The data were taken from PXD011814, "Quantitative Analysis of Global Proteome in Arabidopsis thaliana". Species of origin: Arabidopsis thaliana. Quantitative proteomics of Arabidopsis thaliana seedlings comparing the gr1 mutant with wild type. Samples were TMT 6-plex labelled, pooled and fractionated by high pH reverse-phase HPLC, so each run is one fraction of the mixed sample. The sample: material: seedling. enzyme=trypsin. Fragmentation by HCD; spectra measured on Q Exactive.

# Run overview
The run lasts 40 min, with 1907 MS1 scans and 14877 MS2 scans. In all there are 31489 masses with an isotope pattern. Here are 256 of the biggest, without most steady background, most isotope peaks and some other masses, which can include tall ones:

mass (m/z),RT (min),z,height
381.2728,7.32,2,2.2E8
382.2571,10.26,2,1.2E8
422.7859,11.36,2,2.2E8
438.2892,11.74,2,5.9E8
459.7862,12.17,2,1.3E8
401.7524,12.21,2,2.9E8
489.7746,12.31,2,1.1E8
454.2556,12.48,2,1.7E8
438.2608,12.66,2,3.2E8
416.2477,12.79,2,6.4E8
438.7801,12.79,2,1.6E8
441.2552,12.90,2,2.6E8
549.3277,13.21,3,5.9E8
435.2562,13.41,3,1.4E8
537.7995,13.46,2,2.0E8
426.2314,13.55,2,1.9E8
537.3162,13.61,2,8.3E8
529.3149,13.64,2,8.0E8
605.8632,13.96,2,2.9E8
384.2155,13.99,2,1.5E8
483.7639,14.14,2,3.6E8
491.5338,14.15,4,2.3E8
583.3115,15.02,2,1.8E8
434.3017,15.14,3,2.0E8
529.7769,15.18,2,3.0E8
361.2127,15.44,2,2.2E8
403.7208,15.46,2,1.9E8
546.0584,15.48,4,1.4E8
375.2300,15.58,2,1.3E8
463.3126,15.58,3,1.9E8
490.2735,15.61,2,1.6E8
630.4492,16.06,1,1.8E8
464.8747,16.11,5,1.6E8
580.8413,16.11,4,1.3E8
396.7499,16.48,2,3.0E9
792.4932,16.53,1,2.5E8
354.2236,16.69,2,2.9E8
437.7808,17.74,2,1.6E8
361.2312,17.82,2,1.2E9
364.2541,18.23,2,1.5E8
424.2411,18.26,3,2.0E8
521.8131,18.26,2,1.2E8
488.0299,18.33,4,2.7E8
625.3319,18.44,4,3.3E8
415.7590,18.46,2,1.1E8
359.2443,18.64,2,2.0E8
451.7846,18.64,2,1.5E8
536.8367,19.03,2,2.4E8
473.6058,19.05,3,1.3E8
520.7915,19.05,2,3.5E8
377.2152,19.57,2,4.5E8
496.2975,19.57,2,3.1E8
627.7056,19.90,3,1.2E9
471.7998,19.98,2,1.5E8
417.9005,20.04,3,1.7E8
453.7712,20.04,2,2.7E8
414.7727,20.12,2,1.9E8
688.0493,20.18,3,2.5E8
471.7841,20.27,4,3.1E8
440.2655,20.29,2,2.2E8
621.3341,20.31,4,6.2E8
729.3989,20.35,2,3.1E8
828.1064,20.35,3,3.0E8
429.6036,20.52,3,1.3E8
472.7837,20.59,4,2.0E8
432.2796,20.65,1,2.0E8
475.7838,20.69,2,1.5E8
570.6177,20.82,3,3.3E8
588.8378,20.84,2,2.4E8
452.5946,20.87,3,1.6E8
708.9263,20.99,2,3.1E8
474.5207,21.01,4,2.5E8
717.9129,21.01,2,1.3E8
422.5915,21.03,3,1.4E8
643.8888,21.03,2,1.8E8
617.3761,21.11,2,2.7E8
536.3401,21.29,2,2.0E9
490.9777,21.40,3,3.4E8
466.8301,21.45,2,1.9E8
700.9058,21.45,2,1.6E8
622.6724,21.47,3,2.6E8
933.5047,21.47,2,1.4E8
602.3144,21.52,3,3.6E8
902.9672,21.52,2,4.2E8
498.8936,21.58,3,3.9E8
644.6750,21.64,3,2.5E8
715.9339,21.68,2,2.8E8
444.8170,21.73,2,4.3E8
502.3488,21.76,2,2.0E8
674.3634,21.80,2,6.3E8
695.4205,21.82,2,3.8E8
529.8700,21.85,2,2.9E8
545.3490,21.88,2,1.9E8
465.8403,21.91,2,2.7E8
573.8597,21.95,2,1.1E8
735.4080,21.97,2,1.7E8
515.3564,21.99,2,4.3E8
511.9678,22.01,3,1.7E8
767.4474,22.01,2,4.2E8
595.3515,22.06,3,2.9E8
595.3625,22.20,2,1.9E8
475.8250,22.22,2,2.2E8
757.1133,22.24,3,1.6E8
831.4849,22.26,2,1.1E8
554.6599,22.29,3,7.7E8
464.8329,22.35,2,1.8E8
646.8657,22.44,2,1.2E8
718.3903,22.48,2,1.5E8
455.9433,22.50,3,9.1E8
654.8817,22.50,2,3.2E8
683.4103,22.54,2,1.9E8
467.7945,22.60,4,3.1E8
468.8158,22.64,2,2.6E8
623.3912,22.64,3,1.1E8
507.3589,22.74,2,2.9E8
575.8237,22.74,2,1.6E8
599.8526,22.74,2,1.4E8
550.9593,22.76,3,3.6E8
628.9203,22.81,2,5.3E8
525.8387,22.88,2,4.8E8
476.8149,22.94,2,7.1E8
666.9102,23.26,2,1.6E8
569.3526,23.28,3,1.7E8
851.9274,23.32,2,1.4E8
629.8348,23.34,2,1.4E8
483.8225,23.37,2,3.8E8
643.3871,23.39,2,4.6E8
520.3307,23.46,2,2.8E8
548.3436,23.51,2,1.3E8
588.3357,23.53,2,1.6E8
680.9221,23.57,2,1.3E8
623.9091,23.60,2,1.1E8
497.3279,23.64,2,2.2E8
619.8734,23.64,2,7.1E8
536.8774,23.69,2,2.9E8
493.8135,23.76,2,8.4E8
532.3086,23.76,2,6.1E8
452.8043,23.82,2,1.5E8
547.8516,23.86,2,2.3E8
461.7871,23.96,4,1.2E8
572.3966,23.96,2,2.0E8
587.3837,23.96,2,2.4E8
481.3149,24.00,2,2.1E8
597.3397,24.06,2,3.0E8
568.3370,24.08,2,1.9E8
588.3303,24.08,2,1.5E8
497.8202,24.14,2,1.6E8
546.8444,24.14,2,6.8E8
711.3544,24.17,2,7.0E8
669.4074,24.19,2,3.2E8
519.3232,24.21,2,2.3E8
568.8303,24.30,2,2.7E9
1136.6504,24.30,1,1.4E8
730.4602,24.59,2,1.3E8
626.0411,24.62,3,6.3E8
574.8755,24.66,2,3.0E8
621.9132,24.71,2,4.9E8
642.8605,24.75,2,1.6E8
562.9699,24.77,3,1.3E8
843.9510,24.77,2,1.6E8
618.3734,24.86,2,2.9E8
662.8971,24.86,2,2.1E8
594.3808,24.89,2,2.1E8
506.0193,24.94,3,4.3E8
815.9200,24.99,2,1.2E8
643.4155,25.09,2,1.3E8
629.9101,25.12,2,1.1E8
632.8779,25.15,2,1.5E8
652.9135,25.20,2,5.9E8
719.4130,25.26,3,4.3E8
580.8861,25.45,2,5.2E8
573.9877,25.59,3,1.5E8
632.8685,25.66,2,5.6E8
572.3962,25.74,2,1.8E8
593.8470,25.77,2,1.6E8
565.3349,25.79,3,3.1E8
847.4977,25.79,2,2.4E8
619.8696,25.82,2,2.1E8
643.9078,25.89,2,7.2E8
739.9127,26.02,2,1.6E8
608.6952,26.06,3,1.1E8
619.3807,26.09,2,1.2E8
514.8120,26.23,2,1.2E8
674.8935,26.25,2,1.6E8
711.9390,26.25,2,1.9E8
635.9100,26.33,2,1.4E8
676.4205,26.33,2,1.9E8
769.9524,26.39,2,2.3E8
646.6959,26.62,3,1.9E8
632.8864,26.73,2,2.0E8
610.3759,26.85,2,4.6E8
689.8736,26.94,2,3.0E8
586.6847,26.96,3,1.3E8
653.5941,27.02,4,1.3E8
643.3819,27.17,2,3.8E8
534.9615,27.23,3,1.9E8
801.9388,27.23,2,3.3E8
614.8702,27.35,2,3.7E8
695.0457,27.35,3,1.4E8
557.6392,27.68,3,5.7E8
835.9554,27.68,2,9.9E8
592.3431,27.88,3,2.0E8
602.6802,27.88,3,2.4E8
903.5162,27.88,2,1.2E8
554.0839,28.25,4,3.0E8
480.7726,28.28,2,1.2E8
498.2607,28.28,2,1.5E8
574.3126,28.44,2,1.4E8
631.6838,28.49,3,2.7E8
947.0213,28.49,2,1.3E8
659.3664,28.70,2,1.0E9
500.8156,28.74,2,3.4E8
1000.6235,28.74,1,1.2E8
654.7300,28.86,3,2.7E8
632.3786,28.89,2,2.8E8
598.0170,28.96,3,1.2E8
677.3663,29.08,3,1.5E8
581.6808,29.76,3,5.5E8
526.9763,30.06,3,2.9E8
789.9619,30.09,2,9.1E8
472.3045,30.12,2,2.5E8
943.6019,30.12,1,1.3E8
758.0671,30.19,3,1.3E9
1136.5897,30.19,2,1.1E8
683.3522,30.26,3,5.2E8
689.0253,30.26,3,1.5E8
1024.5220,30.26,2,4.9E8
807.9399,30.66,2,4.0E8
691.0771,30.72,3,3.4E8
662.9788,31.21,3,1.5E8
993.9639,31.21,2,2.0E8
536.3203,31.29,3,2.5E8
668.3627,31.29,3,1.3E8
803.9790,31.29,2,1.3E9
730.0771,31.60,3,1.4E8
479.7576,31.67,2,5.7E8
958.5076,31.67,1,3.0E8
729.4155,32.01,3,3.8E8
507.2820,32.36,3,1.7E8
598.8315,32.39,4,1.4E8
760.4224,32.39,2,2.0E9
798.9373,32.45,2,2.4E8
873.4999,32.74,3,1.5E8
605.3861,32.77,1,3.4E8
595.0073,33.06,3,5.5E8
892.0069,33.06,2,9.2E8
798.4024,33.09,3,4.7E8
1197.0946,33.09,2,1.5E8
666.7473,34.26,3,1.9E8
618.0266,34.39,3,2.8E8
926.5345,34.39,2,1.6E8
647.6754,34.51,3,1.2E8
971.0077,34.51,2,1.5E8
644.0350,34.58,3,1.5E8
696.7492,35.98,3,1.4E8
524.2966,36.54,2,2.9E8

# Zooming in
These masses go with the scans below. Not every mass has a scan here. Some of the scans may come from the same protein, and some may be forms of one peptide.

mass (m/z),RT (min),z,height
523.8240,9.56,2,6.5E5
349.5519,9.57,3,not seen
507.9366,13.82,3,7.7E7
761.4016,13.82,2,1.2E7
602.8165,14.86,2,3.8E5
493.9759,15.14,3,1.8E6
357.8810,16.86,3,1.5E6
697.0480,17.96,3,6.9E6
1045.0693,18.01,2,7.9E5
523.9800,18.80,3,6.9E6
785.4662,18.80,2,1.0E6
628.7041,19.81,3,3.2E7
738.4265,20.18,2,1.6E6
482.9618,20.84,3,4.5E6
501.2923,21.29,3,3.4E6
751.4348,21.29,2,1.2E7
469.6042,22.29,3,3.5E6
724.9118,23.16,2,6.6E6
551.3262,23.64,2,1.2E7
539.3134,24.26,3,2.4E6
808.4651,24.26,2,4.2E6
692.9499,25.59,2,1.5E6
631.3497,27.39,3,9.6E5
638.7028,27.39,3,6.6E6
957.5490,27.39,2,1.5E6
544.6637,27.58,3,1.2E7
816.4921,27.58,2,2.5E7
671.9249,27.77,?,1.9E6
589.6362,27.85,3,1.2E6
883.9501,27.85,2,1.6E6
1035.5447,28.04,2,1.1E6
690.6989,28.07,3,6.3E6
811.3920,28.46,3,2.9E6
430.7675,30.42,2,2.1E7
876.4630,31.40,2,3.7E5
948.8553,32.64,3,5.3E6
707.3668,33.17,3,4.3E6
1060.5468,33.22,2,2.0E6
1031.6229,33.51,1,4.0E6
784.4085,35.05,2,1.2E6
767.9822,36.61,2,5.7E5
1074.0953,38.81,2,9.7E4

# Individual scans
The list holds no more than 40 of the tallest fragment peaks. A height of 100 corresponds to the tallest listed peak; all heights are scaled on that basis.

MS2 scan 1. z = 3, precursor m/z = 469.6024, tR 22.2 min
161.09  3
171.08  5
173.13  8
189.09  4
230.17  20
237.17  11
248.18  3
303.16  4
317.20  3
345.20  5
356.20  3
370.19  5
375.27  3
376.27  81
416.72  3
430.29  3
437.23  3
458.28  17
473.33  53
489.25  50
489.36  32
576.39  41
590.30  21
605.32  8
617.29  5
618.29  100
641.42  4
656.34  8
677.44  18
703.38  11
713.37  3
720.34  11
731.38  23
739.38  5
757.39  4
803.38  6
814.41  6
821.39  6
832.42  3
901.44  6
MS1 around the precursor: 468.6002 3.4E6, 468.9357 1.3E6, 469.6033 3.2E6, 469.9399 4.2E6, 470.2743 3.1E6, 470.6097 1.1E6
What each peak is: 376.27 = y1 +K[TMT6plex] | 473.33 = y2 +P | 237.17 = y2(2+) | 345.20 = b1 +[TMT6plex]-D | 458.28 = b2 +I | 605.32 = b3 +M[Oxidation] | 720.34 = b4 +D | 821.39 = b5 +T | 656.34 = b4-CH4SO | 757.39 = b5-CH4SO | 803.38 = b5-H2O | 317.20 = a1 | 430.29 = a2 | 230.17 = whole tag
Rank 1: [TMT6plex]-DIM[Oxidation]DTLPK[TMT6plex], probability 0.99
Source protein: Omega-6 fatty acid desaturase, chloroplastic (FAD6, P46312)

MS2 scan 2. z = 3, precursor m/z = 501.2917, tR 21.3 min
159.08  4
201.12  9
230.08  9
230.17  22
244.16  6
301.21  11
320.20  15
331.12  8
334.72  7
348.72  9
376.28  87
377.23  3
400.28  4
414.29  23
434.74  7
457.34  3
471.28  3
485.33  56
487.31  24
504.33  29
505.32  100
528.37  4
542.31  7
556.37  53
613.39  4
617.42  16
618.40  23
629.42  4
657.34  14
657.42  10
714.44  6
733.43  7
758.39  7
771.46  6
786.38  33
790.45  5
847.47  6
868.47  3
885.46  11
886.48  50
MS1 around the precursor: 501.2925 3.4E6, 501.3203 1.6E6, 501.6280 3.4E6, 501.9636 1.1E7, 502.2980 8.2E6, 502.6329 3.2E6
What each peak is: 376.28 = y1 +K[TMT6plex] | 504.33 = y2 +Q | 617.42 = y3 +L | 471.28 = b3 +[TMT6plex]-GPS | 542.31 = b4 +A | 657.34 = b5 +D | 786.38 = b6 +E | 885.46 = b7 +V | 487.31 = y2-NH3 | 244.16 = y2-NH3(2+) | 758.39 = a6 | 230.17 = whole tag
Rank 1: [TMT6plex]-GPSADEVLQK[TMT6plex], probability 0.99
Source protein: Alanine--glyoxylate aminotransferase 2 homolog 1, mitochondrial (AGT2, Q940M2)

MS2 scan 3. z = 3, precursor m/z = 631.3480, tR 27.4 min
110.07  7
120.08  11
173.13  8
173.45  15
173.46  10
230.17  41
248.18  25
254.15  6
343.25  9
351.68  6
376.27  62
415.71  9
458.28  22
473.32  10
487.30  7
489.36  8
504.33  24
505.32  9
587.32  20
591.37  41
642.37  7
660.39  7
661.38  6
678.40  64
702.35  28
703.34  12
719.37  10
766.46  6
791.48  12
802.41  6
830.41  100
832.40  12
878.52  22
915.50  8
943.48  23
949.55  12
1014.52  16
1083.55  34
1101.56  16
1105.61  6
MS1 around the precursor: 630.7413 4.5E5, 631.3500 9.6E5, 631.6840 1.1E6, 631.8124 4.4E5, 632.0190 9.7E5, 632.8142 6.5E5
What each peak is: 376.27 = y1 +K[TMT6plex] | 504.33 = y2 +Q | 591.37 = y3 +S | 678.40 = y4 +S | 791.48 = y5 +L | 878.52 = y6 +S | 949.55 = y7 +A | 343.25 = b1 +[TMT6plex]-L | 458.28 = b2 +N[Deamidated] | 587.32 = b3 +E | 702.35 = b4 +D | 830.41 = b5 +Q | 943.48 = b6 +L | 1014.52 = b7 +A | 1101.56 = b8 +S | 487.30 = y2-NH3 | 660.39 = y4-H2O | 661.38 = y4-NH3 | 1083.55 = b8-H2O | 802.41 = a5 | 915.50 = a6 | 230.17 = whole tag
Rank 1: [TMT6plex]-LN[Deamidated]EDQLASLSSQK[TMT6plex], probability 0.99
Source protein: Trigger factor-like protein TIG, Chloroplastic (TIG, Q8S9L5)

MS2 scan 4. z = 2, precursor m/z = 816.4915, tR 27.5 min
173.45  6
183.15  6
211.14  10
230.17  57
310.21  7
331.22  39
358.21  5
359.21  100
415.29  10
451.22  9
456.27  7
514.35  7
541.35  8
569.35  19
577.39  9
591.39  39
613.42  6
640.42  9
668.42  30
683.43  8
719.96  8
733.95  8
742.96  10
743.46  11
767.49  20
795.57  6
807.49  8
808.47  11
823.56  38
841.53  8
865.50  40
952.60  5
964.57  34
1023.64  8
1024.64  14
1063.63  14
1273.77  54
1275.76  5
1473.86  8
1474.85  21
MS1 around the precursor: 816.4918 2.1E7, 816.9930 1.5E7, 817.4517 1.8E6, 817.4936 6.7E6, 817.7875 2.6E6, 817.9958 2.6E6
What each peak is: 451.22 = y4 | 808.47 = y5 +K[TMT6plex] | 865.50 = y6 +G | 964.57 = y7 +V | 1063.63 = y8 +V | 1273.77 = y10 +PL | 359.21 = b1 +[TMT6plex]-E | 456.27 = b2 +P | 569.35 = b3 +L | 668.42 = b4 +V | 767.49 = b5 +V | 591.39 = b7(2+) +GK[TMT6plex] | 683.43 = b9(2+) +PS | 733.95 = b10(2+) +T | 331.22 = a1 | 541.35 = a3 | 640.42 = a4 | 807.49 = precursor-H2O(2+) | 183.15 = internal PL-CO | 211.14 = internal PL | 310.21 = internal PLV | 415.29 = internal GK[TMT6plex] | 514.35 = internal VGK[TMT6plex] | 613.42 = internal VVGK[TMT6plex] | 823.56 = internal PLVVGK[TMT6plex] | 230.17 = whole tag
Rank 1: [TMT6plex]-EPLVVGK[TMT6plex]PSTF, probability 0.98
Source protein: Phosphoglycolate phosphatase 1B, chloroplastic (PGLP1B, P0DKC4) (or a close relative)

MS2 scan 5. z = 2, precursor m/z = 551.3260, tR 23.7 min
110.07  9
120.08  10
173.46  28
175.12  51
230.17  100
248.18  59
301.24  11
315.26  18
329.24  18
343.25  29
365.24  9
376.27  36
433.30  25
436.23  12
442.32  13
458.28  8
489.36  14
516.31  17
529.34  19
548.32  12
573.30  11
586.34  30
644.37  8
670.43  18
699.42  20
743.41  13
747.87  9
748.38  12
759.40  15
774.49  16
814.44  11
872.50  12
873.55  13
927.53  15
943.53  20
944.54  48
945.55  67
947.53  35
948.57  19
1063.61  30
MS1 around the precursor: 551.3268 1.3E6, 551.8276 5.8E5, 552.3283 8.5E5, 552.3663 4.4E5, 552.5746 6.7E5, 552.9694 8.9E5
What each peak is: 175.12 = y1 +R | 529.34 = y5 | 644.37 = y6 +D | 759.40 = y7 +D | 343.25 = b1 +[TMT6plex]-L | 458.28 = b2 +D | 573.30 = b3 +D | 743.41 = b5 +GL | 814.44 = b6 +A | 927.53 = b7 +I | 315.26 = a1 | 230.17 = whole tag
Rank 1: [TMT6plex]-LDDGLAIR, probability 0.85
Source protein: Trihelix transcription factor GT-1 (GT-1, Q9FX53)

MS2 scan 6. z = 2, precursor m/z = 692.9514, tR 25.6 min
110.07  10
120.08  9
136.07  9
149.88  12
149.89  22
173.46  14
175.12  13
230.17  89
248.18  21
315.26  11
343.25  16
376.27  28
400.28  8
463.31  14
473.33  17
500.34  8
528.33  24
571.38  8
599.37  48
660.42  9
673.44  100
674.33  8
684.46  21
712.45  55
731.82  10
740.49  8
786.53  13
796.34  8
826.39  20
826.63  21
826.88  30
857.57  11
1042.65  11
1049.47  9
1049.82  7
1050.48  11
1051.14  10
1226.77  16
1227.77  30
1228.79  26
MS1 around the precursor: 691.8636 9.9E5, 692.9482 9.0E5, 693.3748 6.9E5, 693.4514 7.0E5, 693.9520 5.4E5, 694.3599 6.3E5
What each peak is: 376.27 = y1 +K[TMT6plex] | 463.31 = y2 +S | 673.44 = y4 +PL | 786.53 = y5 +I | 857.57 = y6 +A | 1042.65 = y8 +GQ | 343.25 = b1 +[TMT6plex]-L | 400.28 = b2 +G | 528.33 = b3 +Q | 599.37 = b4 +A | 712.45 = b5 +I | 315.26 = a1 | 500.34 = a3 | 571.38 = a4 | 684.46 = a5 | 230.17 = whole tag
Rank 1: [TMT6plex]-LGQAIPLSK[TMT6plex], probability 0.99
Source protein: GDSL esterase/lipase At5g55050 (At5g55050, Q9FIA1)

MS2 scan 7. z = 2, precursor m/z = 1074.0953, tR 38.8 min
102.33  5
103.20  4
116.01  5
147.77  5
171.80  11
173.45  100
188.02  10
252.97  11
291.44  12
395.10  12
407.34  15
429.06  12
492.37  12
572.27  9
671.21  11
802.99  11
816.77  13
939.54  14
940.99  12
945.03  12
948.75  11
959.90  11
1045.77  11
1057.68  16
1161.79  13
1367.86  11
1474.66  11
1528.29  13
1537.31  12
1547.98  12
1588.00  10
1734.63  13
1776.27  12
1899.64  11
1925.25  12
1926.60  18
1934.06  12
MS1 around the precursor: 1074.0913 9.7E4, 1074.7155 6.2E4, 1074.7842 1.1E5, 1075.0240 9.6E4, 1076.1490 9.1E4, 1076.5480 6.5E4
What each peak is: none made
Rank 1: unknown

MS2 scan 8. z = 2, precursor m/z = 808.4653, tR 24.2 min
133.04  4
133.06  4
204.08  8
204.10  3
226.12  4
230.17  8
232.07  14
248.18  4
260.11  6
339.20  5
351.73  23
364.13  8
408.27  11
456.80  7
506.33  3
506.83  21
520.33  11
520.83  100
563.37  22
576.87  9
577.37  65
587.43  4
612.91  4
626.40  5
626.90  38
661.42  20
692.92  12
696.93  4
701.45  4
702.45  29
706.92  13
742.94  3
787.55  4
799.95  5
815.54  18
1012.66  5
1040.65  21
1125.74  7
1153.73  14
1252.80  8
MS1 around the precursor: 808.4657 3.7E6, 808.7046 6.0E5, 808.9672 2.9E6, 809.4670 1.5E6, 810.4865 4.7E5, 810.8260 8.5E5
What each peak is: 133.06 = y1 +N | 204.10 = y2 +A | 364.13 = y3 +C[Carbamidomethyl] | 587.43 = b1 +[TMT6plex]-K[TMT6plex] | 702.45 = b2 +D | 815.54 = b3 +L | 1040.65 = b5 +PQ | 520.83 = b5(2+) | 1153.73 = b6 +I | 577.37 = b6(2+) | 1252.80 = b7 +V | 626.90 = b7(2+) | 706.92 = b8(2+) +C[Carbamidomethyl] | 787.55 = a3 | 1012.66 = a5 | 1125.74 = a6 | 799.95 = precursor-NH3(2+) | 204.08 = internal C[Carbamidomethyl]A-CO | 226.12 = internal PQ | 232.07 = internal C[Carbamidomethyl]A | 260.11 = internal VC[Carbamidomethyl] | 339.20 = internal LPQ | 133.04 = immonium C(cam) | 230.17 = whole tag
Rank 1: [TMT6plex]-K[TMT6plex]DLPQIVC[Carbamidomethyl]AN, probability 0.99
Source protein: Transmembrane protein (AN1_LOCUS21006, A0A654FXJ4)

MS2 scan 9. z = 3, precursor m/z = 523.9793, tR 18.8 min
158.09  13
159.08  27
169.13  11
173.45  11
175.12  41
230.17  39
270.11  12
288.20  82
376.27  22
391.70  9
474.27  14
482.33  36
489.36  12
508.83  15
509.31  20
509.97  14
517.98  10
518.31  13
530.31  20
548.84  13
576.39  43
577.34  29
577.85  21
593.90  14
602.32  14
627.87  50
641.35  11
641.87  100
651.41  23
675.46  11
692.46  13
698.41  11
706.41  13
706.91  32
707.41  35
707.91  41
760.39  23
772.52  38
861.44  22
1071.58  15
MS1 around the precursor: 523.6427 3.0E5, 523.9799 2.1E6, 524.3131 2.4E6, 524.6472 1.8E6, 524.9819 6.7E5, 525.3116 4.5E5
What each peak is: 175.12 = y1 +R | 288.20 = y2 +I | 474.27 = y4 +GE | 602.32 = y5 +Q | 760.39 = y7 +GT | 861.44 = y8 +T | 1071.58 = y10 +PL | 548.84 = b8(2+) | 641.87 = b10(2+) +GE | 698.41 = b11(2+) +I | 158.09 = y1-NH3 | 482.33 = b2-NH3 | 692.46 = b4-NH3 | 517.98 = precursor-H2O(3+) | 159.08 = internal TG | 230.17 = whole tag | 518.31 = precursor-H2O(3+) isotope
Rank 1: [TMT6plex]-LRPLTGTQGEIR, probability 0.99
Source protein: Peroxidase 22 (PER22, P24102)

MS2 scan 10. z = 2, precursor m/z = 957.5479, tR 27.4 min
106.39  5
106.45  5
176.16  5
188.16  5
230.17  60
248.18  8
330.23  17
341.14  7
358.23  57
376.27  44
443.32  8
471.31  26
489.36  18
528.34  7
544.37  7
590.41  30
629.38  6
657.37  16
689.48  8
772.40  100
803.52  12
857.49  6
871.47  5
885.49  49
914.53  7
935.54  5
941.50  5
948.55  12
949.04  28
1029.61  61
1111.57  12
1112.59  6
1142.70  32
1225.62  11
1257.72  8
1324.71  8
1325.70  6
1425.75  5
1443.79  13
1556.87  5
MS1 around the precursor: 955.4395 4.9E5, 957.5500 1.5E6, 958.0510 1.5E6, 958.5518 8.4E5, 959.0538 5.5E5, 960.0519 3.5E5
What each peak is: 376.27 = y1 +K[TMT6plex] | 489.36 = y2 +L | 590.41 = y3 +T | 689.48 = y4 +V | 803.52 = y5 +N | 1029.61 = y7 +PE | 1142.70 = y8 +L | 1257.72 = y9 +D | 1443.79 = y11 +GE | 1556.87 = y12 +I | 358.23 = b1 +[TMT6plex]-Q | 471.31 = b2 +I | 528.34 = b3 +G | 657.37 = b4 +E | 772.40 = b5 +D | 885.49 = b6 +L | 1225.62 = b9 +PEN | 1425.75 = b11 +VT | 330.23 = a1 | 443.32 = a2 | 629.38 = a4 | 857.49 = a6 | 948.55 = precursor-H2O(2+) | 949.04 = precursor-NH3(2+) | 341.14 = internal PEN | 230.17 = whole tag
Rank 1: [TMT6plex]-QIGEDLPENVTLK[TMT6plex], probability 0.99
Source protein: Omega-6 fatty acid desaturase, chloroplastic (FAD6, P46312)

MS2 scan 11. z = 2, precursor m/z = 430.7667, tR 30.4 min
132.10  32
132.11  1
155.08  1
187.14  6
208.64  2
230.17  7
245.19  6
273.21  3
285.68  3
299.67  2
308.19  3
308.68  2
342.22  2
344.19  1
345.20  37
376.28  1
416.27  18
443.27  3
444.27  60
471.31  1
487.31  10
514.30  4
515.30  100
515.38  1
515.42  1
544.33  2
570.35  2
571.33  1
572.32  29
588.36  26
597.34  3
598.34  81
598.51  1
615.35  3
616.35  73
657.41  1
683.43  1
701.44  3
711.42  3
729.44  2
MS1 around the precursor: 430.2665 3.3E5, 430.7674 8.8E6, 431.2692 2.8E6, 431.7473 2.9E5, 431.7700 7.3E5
What each peak is: none made
Rank 1: unidentified

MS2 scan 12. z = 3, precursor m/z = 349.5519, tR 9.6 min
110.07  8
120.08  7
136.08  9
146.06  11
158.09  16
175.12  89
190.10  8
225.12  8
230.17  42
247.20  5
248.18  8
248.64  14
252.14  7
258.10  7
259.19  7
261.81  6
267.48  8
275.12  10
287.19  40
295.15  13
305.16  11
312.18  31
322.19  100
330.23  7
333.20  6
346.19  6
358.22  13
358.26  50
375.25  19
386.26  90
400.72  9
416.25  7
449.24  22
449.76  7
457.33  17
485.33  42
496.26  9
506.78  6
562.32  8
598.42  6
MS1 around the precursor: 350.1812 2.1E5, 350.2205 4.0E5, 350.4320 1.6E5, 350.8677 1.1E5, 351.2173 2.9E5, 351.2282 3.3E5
What each peak is: 175.12 = y1 +R | 312.18 = y2 +H | 449.24 = y3 +H | 225.12 = y3(2+) | 562.32 = y4 +L | 287.19 = b1 +[TMT6plex]-G | 386.26 = b2 +V | 485.33 = b3 +V | 598.42 = b4 +L | 158.09 = y1-NH3 | 295.15 = y2-NH3 | 259.19 = a1 | 358.26 = a2 | 457.33 = a3 | 275.12 = internal HH | 110.07 = immonium H | 230.17 = whole tag
Rank 1: [TMT6plex]-GVVLHHR, probability 0.99
Source protein: Acetate/butyrate--CoA ligase AAE7, peroxisomal (AAE7, Q8VZF1)

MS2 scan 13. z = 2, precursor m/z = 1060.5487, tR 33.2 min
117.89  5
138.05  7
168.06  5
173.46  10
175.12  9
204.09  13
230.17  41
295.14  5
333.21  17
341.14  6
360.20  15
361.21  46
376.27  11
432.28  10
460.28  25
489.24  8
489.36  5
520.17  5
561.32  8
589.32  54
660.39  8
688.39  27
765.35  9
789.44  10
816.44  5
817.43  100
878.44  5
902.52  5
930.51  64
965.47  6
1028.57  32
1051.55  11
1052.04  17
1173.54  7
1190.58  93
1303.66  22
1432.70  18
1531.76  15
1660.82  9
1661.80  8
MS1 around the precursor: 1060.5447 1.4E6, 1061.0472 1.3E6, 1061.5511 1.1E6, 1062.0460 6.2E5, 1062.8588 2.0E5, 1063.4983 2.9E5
What each peak is: 175.12 = y1 +R | 360.20 = y3 +QG | 489.24 = y4 +E | 765.35 = y6 +FE | 878.44 = y7 +L | 965.47 = y8 +S | 1190.58 = y10 +PQ | 1303.66 = y11 +I | 1432.70 = y12 +E | 1531.76 = y13 +V | 1660.82 = y14 +E | 361.21 = b1 +[TMT6plex]-M | 460.28 = b2 +V | 589.32 = b3 +E | 688.39 = b4 +V | 817.43 = b5 +E | 930.51 = b6 +I | 1173.54 = y10-NH3 | 333.21 = a1 | 432.28 = a2 | 561.32 = a3 | 660.39 = a4 | 789.44 = a5 | 902.52 = a6 | 1051.55 = precursor-H2O(2+) | 1052.04 = precursor-NH3(2+) | 230.17 = whole tag
Rank 1: [TMT6plex]-MVEVEIPQSLFEEQGR, probability 0.99
Source protein: Trigger factor-like protein TIG, Chloroplastic (TIG, Q8S9L5)

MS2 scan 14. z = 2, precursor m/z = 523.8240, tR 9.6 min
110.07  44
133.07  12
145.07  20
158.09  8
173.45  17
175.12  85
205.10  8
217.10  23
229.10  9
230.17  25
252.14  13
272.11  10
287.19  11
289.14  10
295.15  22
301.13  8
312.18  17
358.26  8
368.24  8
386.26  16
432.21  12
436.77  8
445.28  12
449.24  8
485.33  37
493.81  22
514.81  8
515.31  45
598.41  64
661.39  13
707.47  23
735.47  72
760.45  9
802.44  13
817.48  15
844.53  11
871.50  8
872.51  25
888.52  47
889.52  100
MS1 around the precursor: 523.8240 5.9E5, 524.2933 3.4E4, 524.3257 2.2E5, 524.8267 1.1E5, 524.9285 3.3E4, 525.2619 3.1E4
Same neutral mass as scan 12, at another charge and at about the same time. The peaks in common include scan 12's b1, b2, b3, b4, y1, y2 and y3.
What each peak is: 175.12 = y1 +R | 312.18 = y2 +H | 449.24 = y3 +H | 661.39 = y5 +VL | 760.45 = y6 +V | 287.19 = b1 +[TMT6plex]-G | 386.26 = b2 +V | 485.33 = b3 +V | 598.41 = b4 +L | 735.47 = b5 +H | 368.24 = b5(2+) | 436.77 = b6(2+) +H | 158.09 = y1-NH3 | 295.15 = y2-NH3 | 432.21 = y3-NH3 | 358.26 = a2 | 707.47 = a5 | 514.81 = precursor-H2O(2+) | 515.31 = precursor-NH3(2+) | 110.07 = immonium H | 230.17 = whole tag
Rank 1: [TMT6plex]-GVVLHHR, probability 0.99
Source protein: Acetate/butyrate--CoA ligase AAE7, peroxisomal (AAE7, Q8VZF1)

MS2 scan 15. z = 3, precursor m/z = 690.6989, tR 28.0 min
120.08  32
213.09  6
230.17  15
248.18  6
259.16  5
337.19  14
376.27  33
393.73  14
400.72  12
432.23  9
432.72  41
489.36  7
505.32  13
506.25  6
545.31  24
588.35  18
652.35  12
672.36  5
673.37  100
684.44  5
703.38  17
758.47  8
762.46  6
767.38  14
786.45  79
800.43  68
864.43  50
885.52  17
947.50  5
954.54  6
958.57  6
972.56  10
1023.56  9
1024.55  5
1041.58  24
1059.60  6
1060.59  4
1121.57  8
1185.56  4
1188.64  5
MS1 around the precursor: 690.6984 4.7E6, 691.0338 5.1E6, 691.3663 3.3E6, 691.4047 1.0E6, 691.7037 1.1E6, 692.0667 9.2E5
What each peak is: 376.27 = y1 +K[TMT6plex] | 505.32 = y2 +E | 652.35 = y3 +M[Oxidation] | 767.38 = y4 +D | 864.43 = y5 +P | 432.72 = y5(2+) | 506.25 = y6(2+) +F | 1185.56 = y8 +SS | 432.23 = b2 +[TMT6plex]-DS | 545.31 = b3 +I | 673.37 = b4 +Q | 786.45 = b5 +I | 885.52 = b6 +V | 972.56 = b7 +S | 588.35 = y3-CH4SO | 703.38 = y4-CH4SO | 800.43 = y5-CH4SO | 400.72 = y5-CH4SO(2+) | 947.50 = y6-CH4SO | 1121.57 = y8-CH4SO | 954.54 = b7-H2O | 1041.58 = b8-H2O | 1188.64 = b9-H2O | 213.09 = internal PD | 120.08 = immonium F | 230.17 = whole tag
Rank 1: [TMT6plex]-DSIQIVSSFPDM[Oxidation]EK[TMT6plex], probability 0.99
Source protein: Trigger factor-like protein TIG, Chloroplastic (TIG, Q8S9L5)

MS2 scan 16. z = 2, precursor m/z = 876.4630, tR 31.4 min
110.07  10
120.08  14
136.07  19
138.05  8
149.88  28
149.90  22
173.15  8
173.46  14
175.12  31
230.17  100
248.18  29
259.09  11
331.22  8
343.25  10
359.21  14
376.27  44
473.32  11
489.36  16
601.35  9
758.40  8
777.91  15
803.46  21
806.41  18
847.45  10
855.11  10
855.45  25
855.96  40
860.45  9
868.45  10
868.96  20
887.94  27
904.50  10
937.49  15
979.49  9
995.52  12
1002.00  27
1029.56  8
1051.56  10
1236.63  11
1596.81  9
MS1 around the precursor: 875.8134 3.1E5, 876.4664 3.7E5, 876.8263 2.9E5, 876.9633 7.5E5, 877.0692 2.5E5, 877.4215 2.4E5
What each peak is: 175.12 = y1 +R | 979.49 = y8 | 359.21 = b1 +[TMT6plex]-E | 601.35 = b3 +LE | 331.22 = a1 | 136.07 = immonium Y | 230.17 = whole tag
Rank 1: [TMT6plex]-ELETAWGGYELVR, probability 0.90
Source protein: hypothetical protein (At4g22530, A0A384KVM0)

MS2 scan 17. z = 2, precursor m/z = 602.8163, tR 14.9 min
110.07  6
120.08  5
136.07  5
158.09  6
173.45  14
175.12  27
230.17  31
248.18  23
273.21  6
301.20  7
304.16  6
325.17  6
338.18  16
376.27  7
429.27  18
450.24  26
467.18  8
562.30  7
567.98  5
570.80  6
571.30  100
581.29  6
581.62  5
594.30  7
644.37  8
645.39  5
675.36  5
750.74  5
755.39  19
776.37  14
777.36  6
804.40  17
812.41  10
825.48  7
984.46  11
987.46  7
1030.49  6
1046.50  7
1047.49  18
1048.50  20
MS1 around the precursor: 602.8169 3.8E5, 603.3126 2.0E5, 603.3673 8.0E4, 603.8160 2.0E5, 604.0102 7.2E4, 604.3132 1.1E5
What each peak is: 175.12 = y1 +R | 450.24 = y4 +GFA | 776.37 = y7 +PND | 301.20 = b1 +[TMT6plex]-A | 429.27 = b2 +Q | 755.39 = b5 +PND | 812.41 = b6 +G | 158.09 = y1-NH3 | 273.21 = a1 | 594.30 = precursor-NH3(2+) | 120.08 = immonium F | 230.17 = whole tag
Rank 1: [TMT6plex]-AQPNDGFAR, probability 0.80
Source protein: Dual specificity protein phosphatase PHS1 (PHS1, Q75QN6), if the peptide is right

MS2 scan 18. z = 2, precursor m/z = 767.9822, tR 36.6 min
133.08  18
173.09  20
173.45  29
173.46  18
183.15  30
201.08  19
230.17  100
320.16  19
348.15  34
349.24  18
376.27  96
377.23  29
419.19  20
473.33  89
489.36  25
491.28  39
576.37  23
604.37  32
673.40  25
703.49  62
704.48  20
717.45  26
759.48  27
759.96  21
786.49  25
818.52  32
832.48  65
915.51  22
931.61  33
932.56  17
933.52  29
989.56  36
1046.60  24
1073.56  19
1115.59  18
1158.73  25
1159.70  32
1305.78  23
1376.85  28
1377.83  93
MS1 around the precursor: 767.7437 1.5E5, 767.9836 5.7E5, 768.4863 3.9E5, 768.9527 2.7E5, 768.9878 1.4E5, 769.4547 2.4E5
What each peak is: 376.27 = y1 +K[TMT6plex] | 489.36 = y2 +L | 703.49 = y4 +TL | 818.52 = y5 +D | 931.61 = y6 +L | 1158.73 = y8 +NL | 377.23 = b1 +[TMT6plex]-F | 491.28 = b2 +N | 604.37 = b3 +L | 717.45 = b4 +L | 832.48 = b5 +D | 933.52 = b6 +T | 1046.60 = b7 +L | 1159.70 = b8 +L | 915.51 = b6-H2O | 349.24 = a1 | 576.37 = a3 | 759.48 = precursor-NH3(2+) | 230.17 = whole tag
Rank 1: [TMT6plex]-FNLLDTLLK[TMT6plex], probability 0.99
Source protein: Protein LOW PHOTOSYNTHETIC EFFICIENCY 1, chloroplastic (LPE1, Q9SNB7)

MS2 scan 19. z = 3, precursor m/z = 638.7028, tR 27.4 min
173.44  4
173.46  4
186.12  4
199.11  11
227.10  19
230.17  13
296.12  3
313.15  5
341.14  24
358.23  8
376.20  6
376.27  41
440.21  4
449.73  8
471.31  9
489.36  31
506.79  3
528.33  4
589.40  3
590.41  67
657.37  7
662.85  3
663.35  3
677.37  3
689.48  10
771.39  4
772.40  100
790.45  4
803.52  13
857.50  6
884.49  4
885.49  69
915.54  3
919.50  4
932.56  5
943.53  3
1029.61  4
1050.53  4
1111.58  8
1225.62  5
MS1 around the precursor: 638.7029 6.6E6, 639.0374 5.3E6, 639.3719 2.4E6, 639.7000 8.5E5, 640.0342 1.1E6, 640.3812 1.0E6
The same neutral mass as scan 10, in a different charge state and at about the same time. The peaks in common include that scan's b6, b9, y1, y2, y3, y4, y5 and y7.
What each peak is: 376.27 = y1 +K[TMT6plex] | 489.36 = y2 +L | 590.41 = y3 +T | 689.48 = y4 +V | 803.52 = y5 +N | 932.56 = y6 +E | 1029.61 = y7 +P | 358.23 = b1 +[TMT6plex]-Q | 471.31 = b2 +I | 528.33 = b3 +G | 657.37 = b4 +E | 772.40 = b5 +D | 885.49 = b6 +L | 1111.58 = b8 +PE | 1225.62 = b9 +N | 915.54 = y6-NH3 | 506.79 = y7-NH3(2+) | 199.11 = internal PE-CO | 227.10 = internal PE | 341.14 = internal PEN | 440.21 = internal PENV | 230.17 = whole tag
Rank 1: [TMT6plex]-QIGEDLPENVTLK[TMT6plex], probability 0.99
Source protein: Omega-6 fatty acid desaturase, chloroplastic (FAD6, P46312)

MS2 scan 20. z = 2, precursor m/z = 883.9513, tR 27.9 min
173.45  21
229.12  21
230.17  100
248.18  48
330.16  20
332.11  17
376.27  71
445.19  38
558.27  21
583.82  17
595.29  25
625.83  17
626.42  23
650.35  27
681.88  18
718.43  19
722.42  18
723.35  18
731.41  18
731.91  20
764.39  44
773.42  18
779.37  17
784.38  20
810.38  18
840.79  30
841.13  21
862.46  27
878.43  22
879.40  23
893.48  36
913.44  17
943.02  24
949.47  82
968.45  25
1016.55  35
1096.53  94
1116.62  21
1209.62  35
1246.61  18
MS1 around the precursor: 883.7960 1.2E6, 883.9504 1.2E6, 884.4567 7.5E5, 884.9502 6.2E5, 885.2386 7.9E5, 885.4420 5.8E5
What each peak is: 376.27 = y1 +K[TMT6plex] | 650.35 = y4 +GGC[Carbamidomethyl] | 764.39 = y5 +N | 949.47 = y7 +GQ | 1096.53 = y8 +F | 1209.62 = y9 +L | 229.12 = b2 +LD | 330.16 = b3 +T | 445.19 = b4 +D | 558.27 = b5 +I | 332.11 = internal DTD | 230.17 = whole tag
Rank 1: LDTDILFGQNGGC[Carbamidomethyl]K[TMT6plex], probability 0.99
Source protein: Phosphoglycolate phosphatase 1B, chloroplastic (PGLP1B, P0DKC4) (or a close relative)

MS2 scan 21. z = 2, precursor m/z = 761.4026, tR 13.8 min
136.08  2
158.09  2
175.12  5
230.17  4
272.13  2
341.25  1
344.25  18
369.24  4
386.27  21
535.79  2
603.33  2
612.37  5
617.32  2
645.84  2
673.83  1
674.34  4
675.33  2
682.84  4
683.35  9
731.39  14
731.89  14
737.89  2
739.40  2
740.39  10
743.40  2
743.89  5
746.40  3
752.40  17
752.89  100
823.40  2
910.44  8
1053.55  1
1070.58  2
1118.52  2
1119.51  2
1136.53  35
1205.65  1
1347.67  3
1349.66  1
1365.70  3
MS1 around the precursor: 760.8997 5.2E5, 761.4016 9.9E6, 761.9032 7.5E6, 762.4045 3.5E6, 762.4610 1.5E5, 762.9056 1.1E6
What each peak is: 175.12 = y1 +R | 823.40 = y9 | 910.44 = y10 +S | 1136.53 = y12 +PE | 386.27 = b1 +[TMT6plex]-R | 612.37 = b3 +PE | 1070.58 = b9 | 535.79 = b9(2+) | 617.32 = b10(2+) +Y | 645.84 = b11(2+) +G | 158.09 = y1-NH3 | 272.13 = y3-NH3 | 1118.52 = y12-H2O | 1119.51 = y12-NH3 | 739.40 = b5-NH3 | 1053.55 = b9-NH3 | 752.40 = precursor-H2O(2+) | 752.89 = precursor-NH3(2+) | 136.08 = immonium Y | 230.17 = whole tag
Rank 1: [TMT6plex]-RPESGLGSGYGGR, probability 0.99
Source protein: Uncharacterized protein At5g39570 (At5g39570, Q9FKA5)

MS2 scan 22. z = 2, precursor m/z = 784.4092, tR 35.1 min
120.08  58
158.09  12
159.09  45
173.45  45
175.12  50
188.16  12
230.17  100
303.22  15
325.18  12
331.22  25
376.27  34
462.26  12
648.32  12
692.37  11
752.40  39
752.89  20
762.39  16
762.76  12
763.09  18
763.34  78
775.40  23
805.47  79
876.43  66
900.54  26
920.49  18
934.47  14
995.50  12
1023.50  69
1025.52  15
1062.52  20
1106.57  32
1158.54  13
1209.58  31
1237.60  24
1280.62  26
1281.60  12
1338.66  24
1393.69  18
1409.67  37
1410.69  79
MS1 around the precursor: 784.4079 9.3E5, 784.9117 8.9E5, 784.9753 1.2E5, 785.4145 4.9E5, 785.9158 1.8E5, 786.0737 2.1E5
What each peak is: 175.12 = y1 +R | 805.47 = y6 | 920.49 = y7 +D | 1106.57 = y9 +GE | 1237.60 = y10 +M | 331.22 = b1 +[TMT6plex]-T | 462.26 = b2 +M | 648.32 = b4 +GE | 763.34 = b5 +D | 876.43 = b6 +L | 1023.50 = b7 +F | 1209.58 = b8 +W | 1280.62 = b9 +A | 1393.69 = b10 +L | 158.09 = y1-NH3 | 303.22 = a1 | 775.40 = precursor-H2O(2+) | 120.08 = immonium F | 159.09 = immonium W | 230.17 = whole tag
Rank 1: [TMT6plex]-TMGEDLFWALR, probability 0.50; [TMT6plex]-TMGEDLFWAIR, probability 0.50
The sequence fits with Ile and with Leu.
Source protein: Berberine bridge enzyme-like 5 (FOX3, Q9FZC6) (or a close relative)

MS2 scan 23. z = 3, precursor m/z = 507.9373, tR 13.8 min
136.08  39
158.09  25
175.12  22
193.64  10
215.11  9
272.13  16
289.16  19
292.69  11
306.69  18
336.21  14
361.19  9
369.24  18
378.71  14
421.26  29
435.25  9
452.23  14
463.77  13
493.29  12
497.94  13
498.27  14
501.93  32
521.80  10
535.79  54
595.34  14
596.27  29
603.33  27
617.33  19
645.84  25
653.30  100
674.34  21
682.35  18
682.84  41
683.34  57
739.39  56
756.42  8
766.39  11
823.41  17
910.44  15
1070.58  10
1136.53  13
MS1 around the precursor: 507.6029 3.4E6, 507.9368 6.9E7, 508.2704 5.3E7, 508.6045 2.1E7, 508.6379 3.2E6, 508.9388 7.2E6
The same neutral mass as scan 21, at another charge and at about the same time. Recurring here: that scan's b9, b9(2+), b10(2+), b11(2+), y1, y9, y10 and y12.
What each peak is: 175.12 = y1 +R | 289.16 = y3 +GG | 452.23 = y4 +Y | 596.27 = y6 +SG | 653.30 = y7 +G | 766.39 = y8 +L | 823.41 = y9 +G | 910.44 = y10 +S | 1136.53 = y12 +PE | 193.64 = b1(2+) +[TMT6plex]-R | 306.69 = b3(2+) +PE | 756.42 = b5 +SG | 378.71 = b5(2+) | 435.25 = b6(2+) +L | 463.77 = b7(2+) +G | 1070.58 = b9 +SG | 535.79 = b9(2+) | 617.33 = b10(2+) +Y | 645.84 = b11(2+) +G | 674.34 = b12(2+) +G | 158.09 = y1-NH3 | 215.11 = y2-NH3 | 272.13 = y3-NH3 | 595.34 = b3-NH3 | 739.39 = b5-NH3 | 498.27 = b8-H2O(2+) | 501.93 = precursor-H2O(3+) | 136.08 = immonium Y
Rank 1: [TMT6plex]-RPESGLGSGYGGR, probability 0.99
Source protein: Uncharacterized protein At5g39570 (At5g39570, Q9FKA5)

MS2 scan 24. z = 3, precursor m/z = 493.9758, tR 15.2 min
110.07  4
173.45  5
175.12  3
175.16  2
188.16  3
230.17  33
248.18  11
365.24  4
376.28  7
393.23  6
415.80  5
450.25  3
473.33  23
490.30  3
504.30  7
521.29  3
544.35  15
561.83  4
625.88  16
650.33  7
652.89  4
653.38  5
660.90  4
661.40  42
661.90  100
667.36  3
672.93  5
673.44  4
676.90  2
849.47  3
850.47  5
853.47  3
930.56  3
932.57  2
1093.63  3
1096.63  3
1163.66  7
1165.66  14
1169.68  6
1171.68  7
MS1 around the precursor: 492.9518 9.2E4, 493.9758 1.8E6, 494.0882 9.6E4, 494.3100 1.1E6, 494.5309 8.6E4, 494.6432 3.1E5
What each peak is: 376.28 = y1 +K[TMT6plex] | 473.33 = y2 +P | 415.80 = y3(2+) +K[TMT6plex] | 544.35 = y6(2+) +GAE | 393.23 = b1 +[TMT6plex]-Y | 450.25 = b2 +G | 521.29 = b3 +A | 650.33 = b4 +E | 504.30 = b5(2+) +K[TMT6plex] | 365.24 = a1 | 230.17 = whole tag
Rank 1: [TMT6plex]-YGAEK[TMT6plex]PK[TMT6plex], probability 0.99
Source protein: Small ribosomal subunit protein uS12m (RPS12, P92532)

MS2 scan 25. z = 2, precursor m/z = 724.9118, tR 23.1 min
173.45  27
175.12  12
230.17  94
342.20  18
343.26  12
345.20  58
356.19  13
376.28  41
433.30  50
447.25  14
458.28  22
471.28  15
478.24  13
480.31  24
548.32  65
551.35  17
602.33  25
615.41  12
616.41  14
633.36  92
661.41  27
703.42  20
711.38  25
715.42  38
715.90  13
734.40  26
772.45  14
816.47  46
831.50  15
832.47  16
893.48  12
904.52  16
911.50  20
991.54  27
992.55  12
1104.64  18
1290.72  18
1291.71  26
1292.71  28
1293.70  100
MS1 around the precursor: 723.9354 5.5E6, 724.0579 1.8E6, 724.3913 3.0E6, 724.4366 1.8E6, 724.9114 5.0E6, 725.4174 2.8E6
What each peak is: none made
Rank 1: no confident match

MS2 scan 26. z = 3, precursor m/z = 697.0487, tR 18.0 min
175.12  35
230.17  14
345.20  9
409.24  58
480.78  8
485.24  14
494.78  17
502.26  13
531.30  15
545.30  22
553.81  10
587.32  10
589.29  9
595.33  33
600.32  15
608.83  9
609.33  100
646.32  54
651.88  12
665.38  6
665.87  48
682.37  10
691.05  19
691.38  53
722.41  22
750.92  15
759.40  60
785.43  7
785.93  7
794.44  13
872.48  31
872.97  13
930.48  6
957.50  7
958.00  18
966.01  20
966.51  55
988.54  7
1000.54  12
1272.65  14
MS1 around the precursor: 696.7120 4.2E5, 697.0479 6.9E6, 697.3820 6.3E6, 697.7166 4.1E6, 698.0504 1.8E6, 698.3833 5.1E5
What each peak is: 175.12 = y1 +R | 502.26 = y4 +PTE | 589.29 = y5 +S | 646.32 = y6 +G | 759.40 = y7 +L | 872.48 = y8 +I | 1000.54 = y9 +Q | 1272.65 = y12 +GNT | 872.97 = y14(2+) +K[TMT6plex]D | 345.20 = b1 +[TMT6plex]-D | 409.24 = b3(2+) +K[TMT6plex]D | 988.54 = b5 +GN | 494.78 = b5(2+) | 545.30 = b6(2+) +T | 609.33 = b7(2+) +Q | 665.87 = b8(2+) +I | 722.41 = b9(2+) +L | 750.92 = b10(2+) +G | 794.44 = b11(2+) +S | 485.24 = y4-NH3 | 600.32 = b7-H2O(2+) | 785.43 = b11-H2O(2+) | 785.93 = b11-NH3(2+) | 691.05 = precursor-H2O(3+) | 691.38 = precursor-NH3(3+) | 230.17 = whole tag
Rank 1: [TMT6plex]-DK[TMT6plex]DGNTQILGSPTER, probability 0.99
Source protein: Calcium-transporting ATPase 4, plasma membrane-type (ACA4, O22218)

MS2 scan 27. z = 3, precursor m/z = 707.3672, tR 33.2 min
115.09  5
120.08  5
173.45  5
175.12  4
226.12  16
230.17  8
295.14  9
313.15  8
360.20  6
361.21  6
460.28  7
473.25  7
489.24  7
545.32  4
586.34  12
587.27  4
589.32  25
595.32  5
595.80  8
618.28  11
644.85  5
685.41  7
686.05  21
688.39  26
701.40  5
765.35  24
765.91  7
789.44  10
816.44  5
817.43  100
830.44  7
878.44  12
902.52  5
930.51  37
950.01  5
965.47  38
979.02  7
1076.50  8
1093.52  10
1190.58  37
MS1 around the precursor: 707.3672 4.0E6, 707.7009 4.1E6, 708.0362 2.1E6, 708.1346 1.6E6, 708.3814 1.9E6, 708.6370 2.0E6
The same neutral mass as scan 13, at another charge and at about the same time. Recurring here: scan 13's b6, y1, y3, y4, y6, y7, y8 and y10.
What each peak is: 175.12 = y1 +R | 360.20 = y3 +QG | 489.24 = y4 +E | 618.28 = y5 +E | 765.35 = y6 +F | 878.44 = y7 +L | 965.47 = y8 +S | 1093.52 = y9 +Q | 1190.58 = y10 +P | 595.80 = y10(2+) | 361.21 = b1 +[TMT6plex]-M | 460.28 = b2 +V | 589.32 = b3 +E | 688.39 = b4 +V | 817.43 = b5 +E | 930.51 = b6 +I | 1076.50 = y9-NH3 | 789.44 = a5 | 902.52 = a6 | 226.12 = internal PQ | 295.14 = internal PQS-H2O | 313.15 = internal PQS | 120.08 = immonium F | 230.17 = whole tag
Rank 1: [TMT6plex]-MVEVEIPQSLFEEQGR, probability 0.99
Source protein: Trigger factor-like protein TIG, Chloroplastic (TIG, Q8S9L5)

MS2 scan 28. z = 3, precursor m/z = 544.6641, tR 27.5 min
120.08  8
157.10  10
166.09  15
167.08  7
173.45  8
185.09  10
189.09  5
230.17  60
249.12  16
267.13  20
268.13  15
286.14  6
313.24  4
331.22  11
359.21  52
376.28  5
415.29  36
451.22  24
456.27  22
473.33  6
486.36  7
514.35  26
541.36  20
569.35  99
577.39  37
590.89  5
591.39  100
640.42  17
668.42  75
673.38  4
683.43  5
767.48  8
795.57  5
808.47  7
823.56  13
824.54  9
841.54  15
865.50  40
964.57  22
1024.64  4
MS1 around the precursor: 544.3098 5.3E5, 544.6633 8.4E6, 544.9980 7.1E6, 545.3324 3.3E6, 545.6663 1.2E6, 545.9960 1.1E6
The same neutral mass as scan 4, at another charge and at about the same time. Shared peaks include that scan's b4, b5, b7(2+), b9(2+), y4, y5, y6 and y7.
What each peak is: 166.09 = y1 +F | 267.13 = y2 +T | 451.22 = y4 +PS | 808.47 = y5 +K[TMT6plex] | 865.50 = y6 +G | 964.57 = y7 +V | 359.21 = b1 +[TMT6plex]-E | 456.27 = b2 +P | 569.35 = b3 +L | 668.42 = b4 +V | 767.48 = b5 +V | 591.39 = b7(2+) +GK[TMT6plex] | 683.43 = b9(2+) +PS | 249.12 = y2-H2O | 331.22 = a1 | 541.36 = a3 | 640.42 = a4 | 157.10 = internal VG | 167.08 = internal PS-H2O | 185.09 = internal PS | 189.09 = internal ST | 268.13 = internal PST-H2O | 286.14 = internal PST | 415.29 = internal GK[TMT6plex] | 514.35 = internal VGK[TMT6plex] | 823.56 = internal PLVVGK[TMT6plex] | 120.08 = immonium F | 230.17 = whole tag
Rank 1: [TMT6plex]-EPLVVGK[TMT6plex]PSTF, probability 0.98
Source protein: Phosphoglycolate phosphatase 1B, chloroplastic (PGLP1B, P0DKC4) (or a close relative)

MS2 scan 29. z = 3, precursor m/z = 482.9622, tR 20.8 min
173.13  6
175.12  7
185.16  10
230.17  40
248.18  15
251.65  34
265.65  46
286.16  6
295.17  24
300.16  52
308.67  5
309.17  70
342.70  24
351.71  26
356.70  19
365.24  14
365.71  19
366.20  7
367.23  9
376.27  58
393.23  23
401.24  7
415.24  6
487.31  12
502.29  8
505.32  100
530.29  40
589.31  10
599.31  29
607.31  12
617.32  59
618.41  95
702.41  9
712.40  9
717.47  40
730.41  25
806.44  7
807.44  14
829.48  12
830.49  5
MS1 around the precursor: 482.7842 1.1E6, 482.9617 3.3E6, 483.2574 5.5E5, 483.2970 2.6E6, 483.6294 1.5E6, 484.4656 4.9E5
What each peak is: 376.27 = y1 +K[TMT6plex] | 505.32 = y2 +E | 717.47 = y4 +VI | 393.23 = b1 +[TMT6plex]-Y | 530.29 = b2 +H | 265.65 = b2(2+) | 617.32 = b3 +S | 309.17 = b3(2+) | 730.41 = b4 +L | 365.71 = b4(2+) | 829.48 = b5 +V | 415.24 = b5(2+) | 487.31 = y2-H2O | 599.31 = b3-H2O | 300.16 = b3-H2O(2+) | 712.40 = b4-H2O | 356.70 = b4-H2O(2+) | 365.24 = a1 | 502.29 = a2 | 702.41 = a4 | 230.17 = whole tag
Rank 1: [TMT6plex]-YHSLVIEK[TMT6plex], probability 0.99
Source protein: Anthranilate synthase beta subunit 1, chloroplastic (ASB1, Q42565) (or a close relative)

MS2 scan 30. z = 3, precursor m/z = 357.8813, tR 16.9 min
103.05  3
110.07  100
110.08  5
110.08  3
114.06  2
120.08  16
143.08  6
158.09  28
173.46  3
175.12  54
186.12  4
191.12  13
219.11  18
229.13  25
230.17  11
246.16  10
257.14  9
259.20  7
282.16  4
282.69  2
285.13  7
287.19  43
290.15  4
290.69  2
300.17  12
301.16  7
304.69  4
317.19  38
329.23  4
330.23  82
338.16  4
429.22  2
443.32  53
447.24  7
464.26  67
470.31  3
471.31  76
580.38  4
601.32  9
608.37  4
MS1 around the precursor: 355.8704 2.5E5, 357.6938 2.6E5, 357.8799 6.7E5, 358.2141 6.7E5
What each peak is: 175.12 = y1 +R | 246.16 = y2 +A | 317.19 = y3 +A | 464.26 = y4 +F | 601.32 = y5 +H | 301.16 = y5(2+) | 287.19 = b1 +[TMT6plex]-G | 471.31 = b3 +AL | 608.37 = b4 +H | 304.69 = b4(2+) | 158.09 = y1-NH3 | 229.13 = y2-NH3 | 300.17 = y3-NH3 | 447.24 = y4-NH3 | 259.20 = a1 | 330.23 = a2 | 443.32 = a3 | 580.38 = a4 | 143.08 = internal AA | 191.12 = internal FA-CO | 219.11 = internal FA | 257.14 = internal HF-CO | 285.13 = internal HF | 290.15 = internal FAA | 110.07 = immonium H | 120.08 = immonium F | 230.17 = whole tag
Rank 1: [TMT6plex]-GALHFAAR, probability 0.90
Source protein: Serine/threonine-protein kinase BSK1-like TPR repeats domain-containing protein (AN1_LOCUS11761, A0A654F440)

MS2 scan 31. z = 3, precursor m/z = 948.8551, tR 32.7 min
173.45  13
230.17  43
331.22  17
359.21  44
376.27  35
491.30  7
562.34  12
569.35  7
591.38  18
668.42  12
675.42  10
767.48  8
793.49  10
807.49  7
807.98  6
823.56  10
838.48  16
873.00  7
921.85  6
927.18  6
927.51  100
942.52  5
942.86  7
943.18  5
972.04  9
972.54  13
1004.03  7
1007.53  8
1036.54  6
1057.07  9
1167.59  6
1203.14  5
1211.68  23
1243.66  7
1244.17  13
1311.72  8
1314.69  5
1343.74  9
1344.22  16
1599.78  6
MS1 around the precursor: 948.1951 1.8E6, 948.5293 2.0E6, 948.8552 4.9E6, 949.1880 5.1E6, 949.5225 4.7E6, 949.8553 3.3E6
Compared with scan 28, this peptide measures about 1212.57 Da heavier. The peaks in common include that scan's b1, b3, b4, b5 and b7(2+).
What each peak is: 376.27 = y1 +K[TMT6plex] | 491.30 = y2 +D | 562.34 = y3 +A | 675.42 = y4 +L | 838.48 = y5 +Y | 359.21 = b1 +[TMT6plex]-E | 569.35 = b3 +PL | 668.42 = b4 +V | 767.48 = b5 +V | 591.38 = b7(2+) +GK[TMT6plex] | 873.00 = b12(2+) | 1004.03 = b14(2+) +M[Oxidation]D | 1167.59 = y8-CH4SO | 1599.78 = y12-CH4SO | 331.22 = a1 | 927.51 = precursor-CH4SO(3+) | 943.18 = precursor-NH3(3+) | 823.56 = internal PLVVGK[TMT6plex] | 230.17 = whole tag
Rank 1: [TMT6plex]-EPLVVGK[TMT6plex]PSTFMM[Oxidation]DYLADK[TMT6plex], probability 0.90; [TMT6plex]-EPLVVGK[TMT6plex]PSTFM[Oxidation]MDYLADK[TMT6plex], probability 0.10
Too few site-determining ions to place the modification firmly.
Source protein: Phosphoglycolate phosphatase 1B, chloroplastic (PGLP1B, P0DKC4) (or a close relative)

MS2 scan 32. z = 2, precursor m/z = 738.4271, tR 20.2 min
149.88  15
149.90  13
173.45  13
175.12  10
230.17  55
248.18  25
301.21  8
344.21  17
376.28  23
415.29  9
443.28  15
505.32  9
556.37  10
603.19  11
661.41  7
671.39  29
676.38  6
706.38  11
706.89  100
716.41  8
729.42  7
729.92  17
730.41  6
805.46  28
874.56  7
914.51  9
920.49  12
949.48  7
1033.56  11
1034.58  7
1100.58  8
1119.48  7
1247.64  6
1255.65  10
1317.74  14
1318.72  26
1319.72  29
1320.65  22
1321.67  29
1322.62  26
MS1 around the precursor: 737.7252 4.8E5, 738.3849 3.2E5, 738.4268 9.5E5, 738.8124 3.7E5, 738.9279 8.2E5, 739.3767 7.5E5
What each peak is: 376.28 = y1 +K[TMT6plex] | 505.32 = y2 +E | 661.41 = y4 +GV | 805.46 = y6 +GS | 920.49 = y7 +D | 1033.56 = y8 +I | 344.21 = b1 +[TMT6plex]-N | 443.28 = b2 +V | 556.37 = b3 +I | 671.39 = b4 +D | 1100.58 = b9 | 415.29 = a2 | 729.42 = precursor-H2O(2+) | 729.92 = precursor-NH3(2+) | 230.17 = whole tag
Rank 1: [TMT6plex]-NVIDGSGVEK[TMT6plex], probability 0.99
Source protein: Putative zinc transporter At3g08650 (At3g08650, Q9C9Z1)

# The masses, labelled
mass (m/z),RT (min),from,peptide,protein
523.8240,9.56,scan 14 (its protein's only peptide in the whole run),[TMT6plex]-GVVLHHR,AAE7 (rests on one peptide)
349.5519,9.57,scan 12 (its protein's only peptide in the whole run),[TMT6plex]-GVVLHHR,AAE7 (rests on one peptide)
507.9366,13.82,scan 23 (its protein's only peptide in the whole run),[TMT6plex]-RPESGLGSGYGGR,At5g39570 (rests on one peptide)
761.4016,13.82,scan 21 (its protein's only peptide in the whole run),[TMT6plex]-RPESGLGSGYGGR,At5g39570 (rests on one peptide)
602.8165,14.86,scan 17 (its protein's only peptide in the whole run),[TMT6plex]-AQPNDGFAR (uncertain),"PHS1, if the peptide is right (rests on one peptide)"
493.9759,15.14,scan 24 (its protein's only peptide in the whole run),[TMT6plex]-YGAEK[TMT6plex]PK[TMT6plex],RPS12 (rests on one peptide)
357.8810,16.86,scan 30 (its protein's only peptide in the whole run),[TMT6plex]-GALHFAAR,Serine/threonine-protein kinase BSK1-like TPR repeats domain-containing protein (A0A654F440) (rests on one peptide)
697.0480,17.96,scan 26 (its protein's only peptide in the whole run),[TMT6plex]-DK[TMT6plex]DGNTQILGSPTER,ACA4 (rests on one peptide)
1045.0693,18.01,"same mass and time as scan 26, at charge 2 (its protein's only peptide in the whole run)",[TMT6plex]-DK[TMT6plex]DGNTQILGSPTER,ACA4 (rests on one peptide)
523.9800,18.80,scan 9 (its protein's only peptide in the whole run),[TMT6plex]-LRPLTGTQGEIR,PER22 (rests on one peptide)
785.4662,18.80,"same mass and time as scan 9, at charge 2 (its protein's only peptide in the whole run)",[TMT6plex]-LRPLTGTQGEIR,PER22 (rests on one peptide)
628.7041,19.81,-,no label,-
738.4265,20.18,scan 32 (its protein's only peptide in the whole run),[TMT6plex]-NVIDGSGVEK[TMT6plex],At3g08650 (rests on one peptide)
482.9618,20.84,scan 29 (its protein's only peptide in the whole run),[TMT6plex]-YHSLVIEK[TMT6plex],ASB1 (or a close relative) (rests on one peptide)
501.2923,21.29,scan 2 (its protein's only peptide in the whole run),[TMT6plex]-GPSADEVLQK[TMT6plex],AGT2 (rests on one peptide)
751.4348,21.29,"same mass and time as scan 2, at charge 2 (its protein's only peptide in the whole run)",[TMT6plex]-GPSADEVLQK[TMT6plex],AGT2 (rests on one peptide)
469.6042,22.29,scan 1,[TMT6plex]-DIM[Oxidation]DTLPK[TMT6plex],FAD6
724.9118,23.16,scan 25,no label,-
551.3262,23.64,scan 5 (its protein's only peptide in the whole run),[TMT6plex]-LDDGLAIR,GT-1 (rests on one peptide)
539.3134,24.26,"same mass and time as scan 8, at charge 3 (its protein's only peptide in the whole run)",[TMT6plex]-K[TMT6plex]DLPQIVC[Carbamidomethyl]AN,Transmembrane protein (A0A654FXJ4) (rests on one peptide)
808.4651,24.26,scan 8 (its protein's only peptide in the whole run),[TMT6plex]-K[TMT6plex]DLPQIVC[Carbamidomethyl]AN,Transmembrane protein (A0A654FXJ4) (rests on one peptide)
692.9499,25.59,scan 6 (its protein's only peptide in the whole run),[TMT6plex]-LGQAIPLSK[TMT6plex],At5g55050 (rests on one peptide)
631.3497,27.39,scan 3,[TMT6plex]-LN[Deamidated]EDQLASLSSQK[TMT6plex],TIG
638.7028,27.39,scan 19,[TMT6plex]-QIGEDLPENVTLK[TMT6plex],FAD6
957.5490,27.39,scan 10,[TMT6plex]-QIGEDLPENVTLK[TMT6plex],FAD6
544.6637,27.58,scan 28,[TMT6plex]-EPLVVGK[TMT6plex]PSTF,PGLP1B (or a close relative)
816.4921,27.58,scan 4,[TMT6plex]-EPLVVGK[TMT6plex]PSTF,PGLP1B (or a close relative)
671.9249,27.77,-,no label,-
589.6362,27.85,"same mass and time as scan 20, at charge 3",LDTDILFGQNGGC[Carbamidomethyl]K[TMT6plex],PGLP1B (or a close relative)
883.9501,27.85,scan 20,LDTDILFGQNGGC[Carbamidomethyl]K[TMT6plex],PGLP1B (or a close relative)
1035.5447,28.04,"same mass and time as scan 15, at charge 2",[TMT6plex]-DSIQIVSSFPDM[Oxidation]EK[TMT6plex],TIG
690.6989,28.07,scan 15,[TMT6plex]-DSIQIVSSFPDM[Oxidation]EK[TMT6plex],TIG
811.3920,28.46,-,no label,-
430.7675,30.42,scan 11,no label,-
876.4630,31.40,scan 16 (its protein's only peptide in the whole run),[TMT6plex]-ELETAWGGYELVR,hypothetical protein (A0A384KVM0) (rests on one peptide)
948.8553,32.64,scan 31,[TMT6plex]-EPLVVGK[TMT6plex]PSTFMM[Oxidation]DYLADK[TMT6plex] (site uncertain),PGLP1B (or a close relative)
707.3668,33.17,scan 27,[TMT6plex]-MVEVEIPQSLFEEQGR,TIG
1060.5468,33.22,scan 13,[TMT6plex]-MVEVEIPQSLFEEQGR,TIG
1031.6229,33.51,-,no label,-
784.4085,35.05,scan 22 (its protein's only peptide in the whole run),[TMT6plex]-TMGEDLFWALR (I or L uncertain),FOX3 (or a close relative) (rests on one peptide)
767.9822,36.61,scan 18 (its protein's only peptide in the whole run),[TMT6plex]-FNLLDTLLK[TMT6plex],LPE1 (rests on one peptide)
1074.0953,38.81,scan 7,no label,-

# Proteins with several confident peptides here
- Scans 1, 10 and 19: 2 peptides of Omega-6 fatty acid desaturase, chloroplastic (FAD6, P46312). These scans cover residues 96-116 of its 448 residues.
- Scans 3, 13, 15 and 27: 3 peptides of Trigger factor-like protein TIG, Chloroplastic (TIG, Q8S9L5). These scans cover residues 186-199, 414-429 and 445-457 of its 547 residues.
- Scans 4, 20, 28 and 31: 3 peptides of Phosphoglycolate phosphatase 1B, chloroplastic (PGLP1B, P0DKC4). These scans cover residues 275-293 and 308-321 of its 362 residues. Each could also come from a close relative.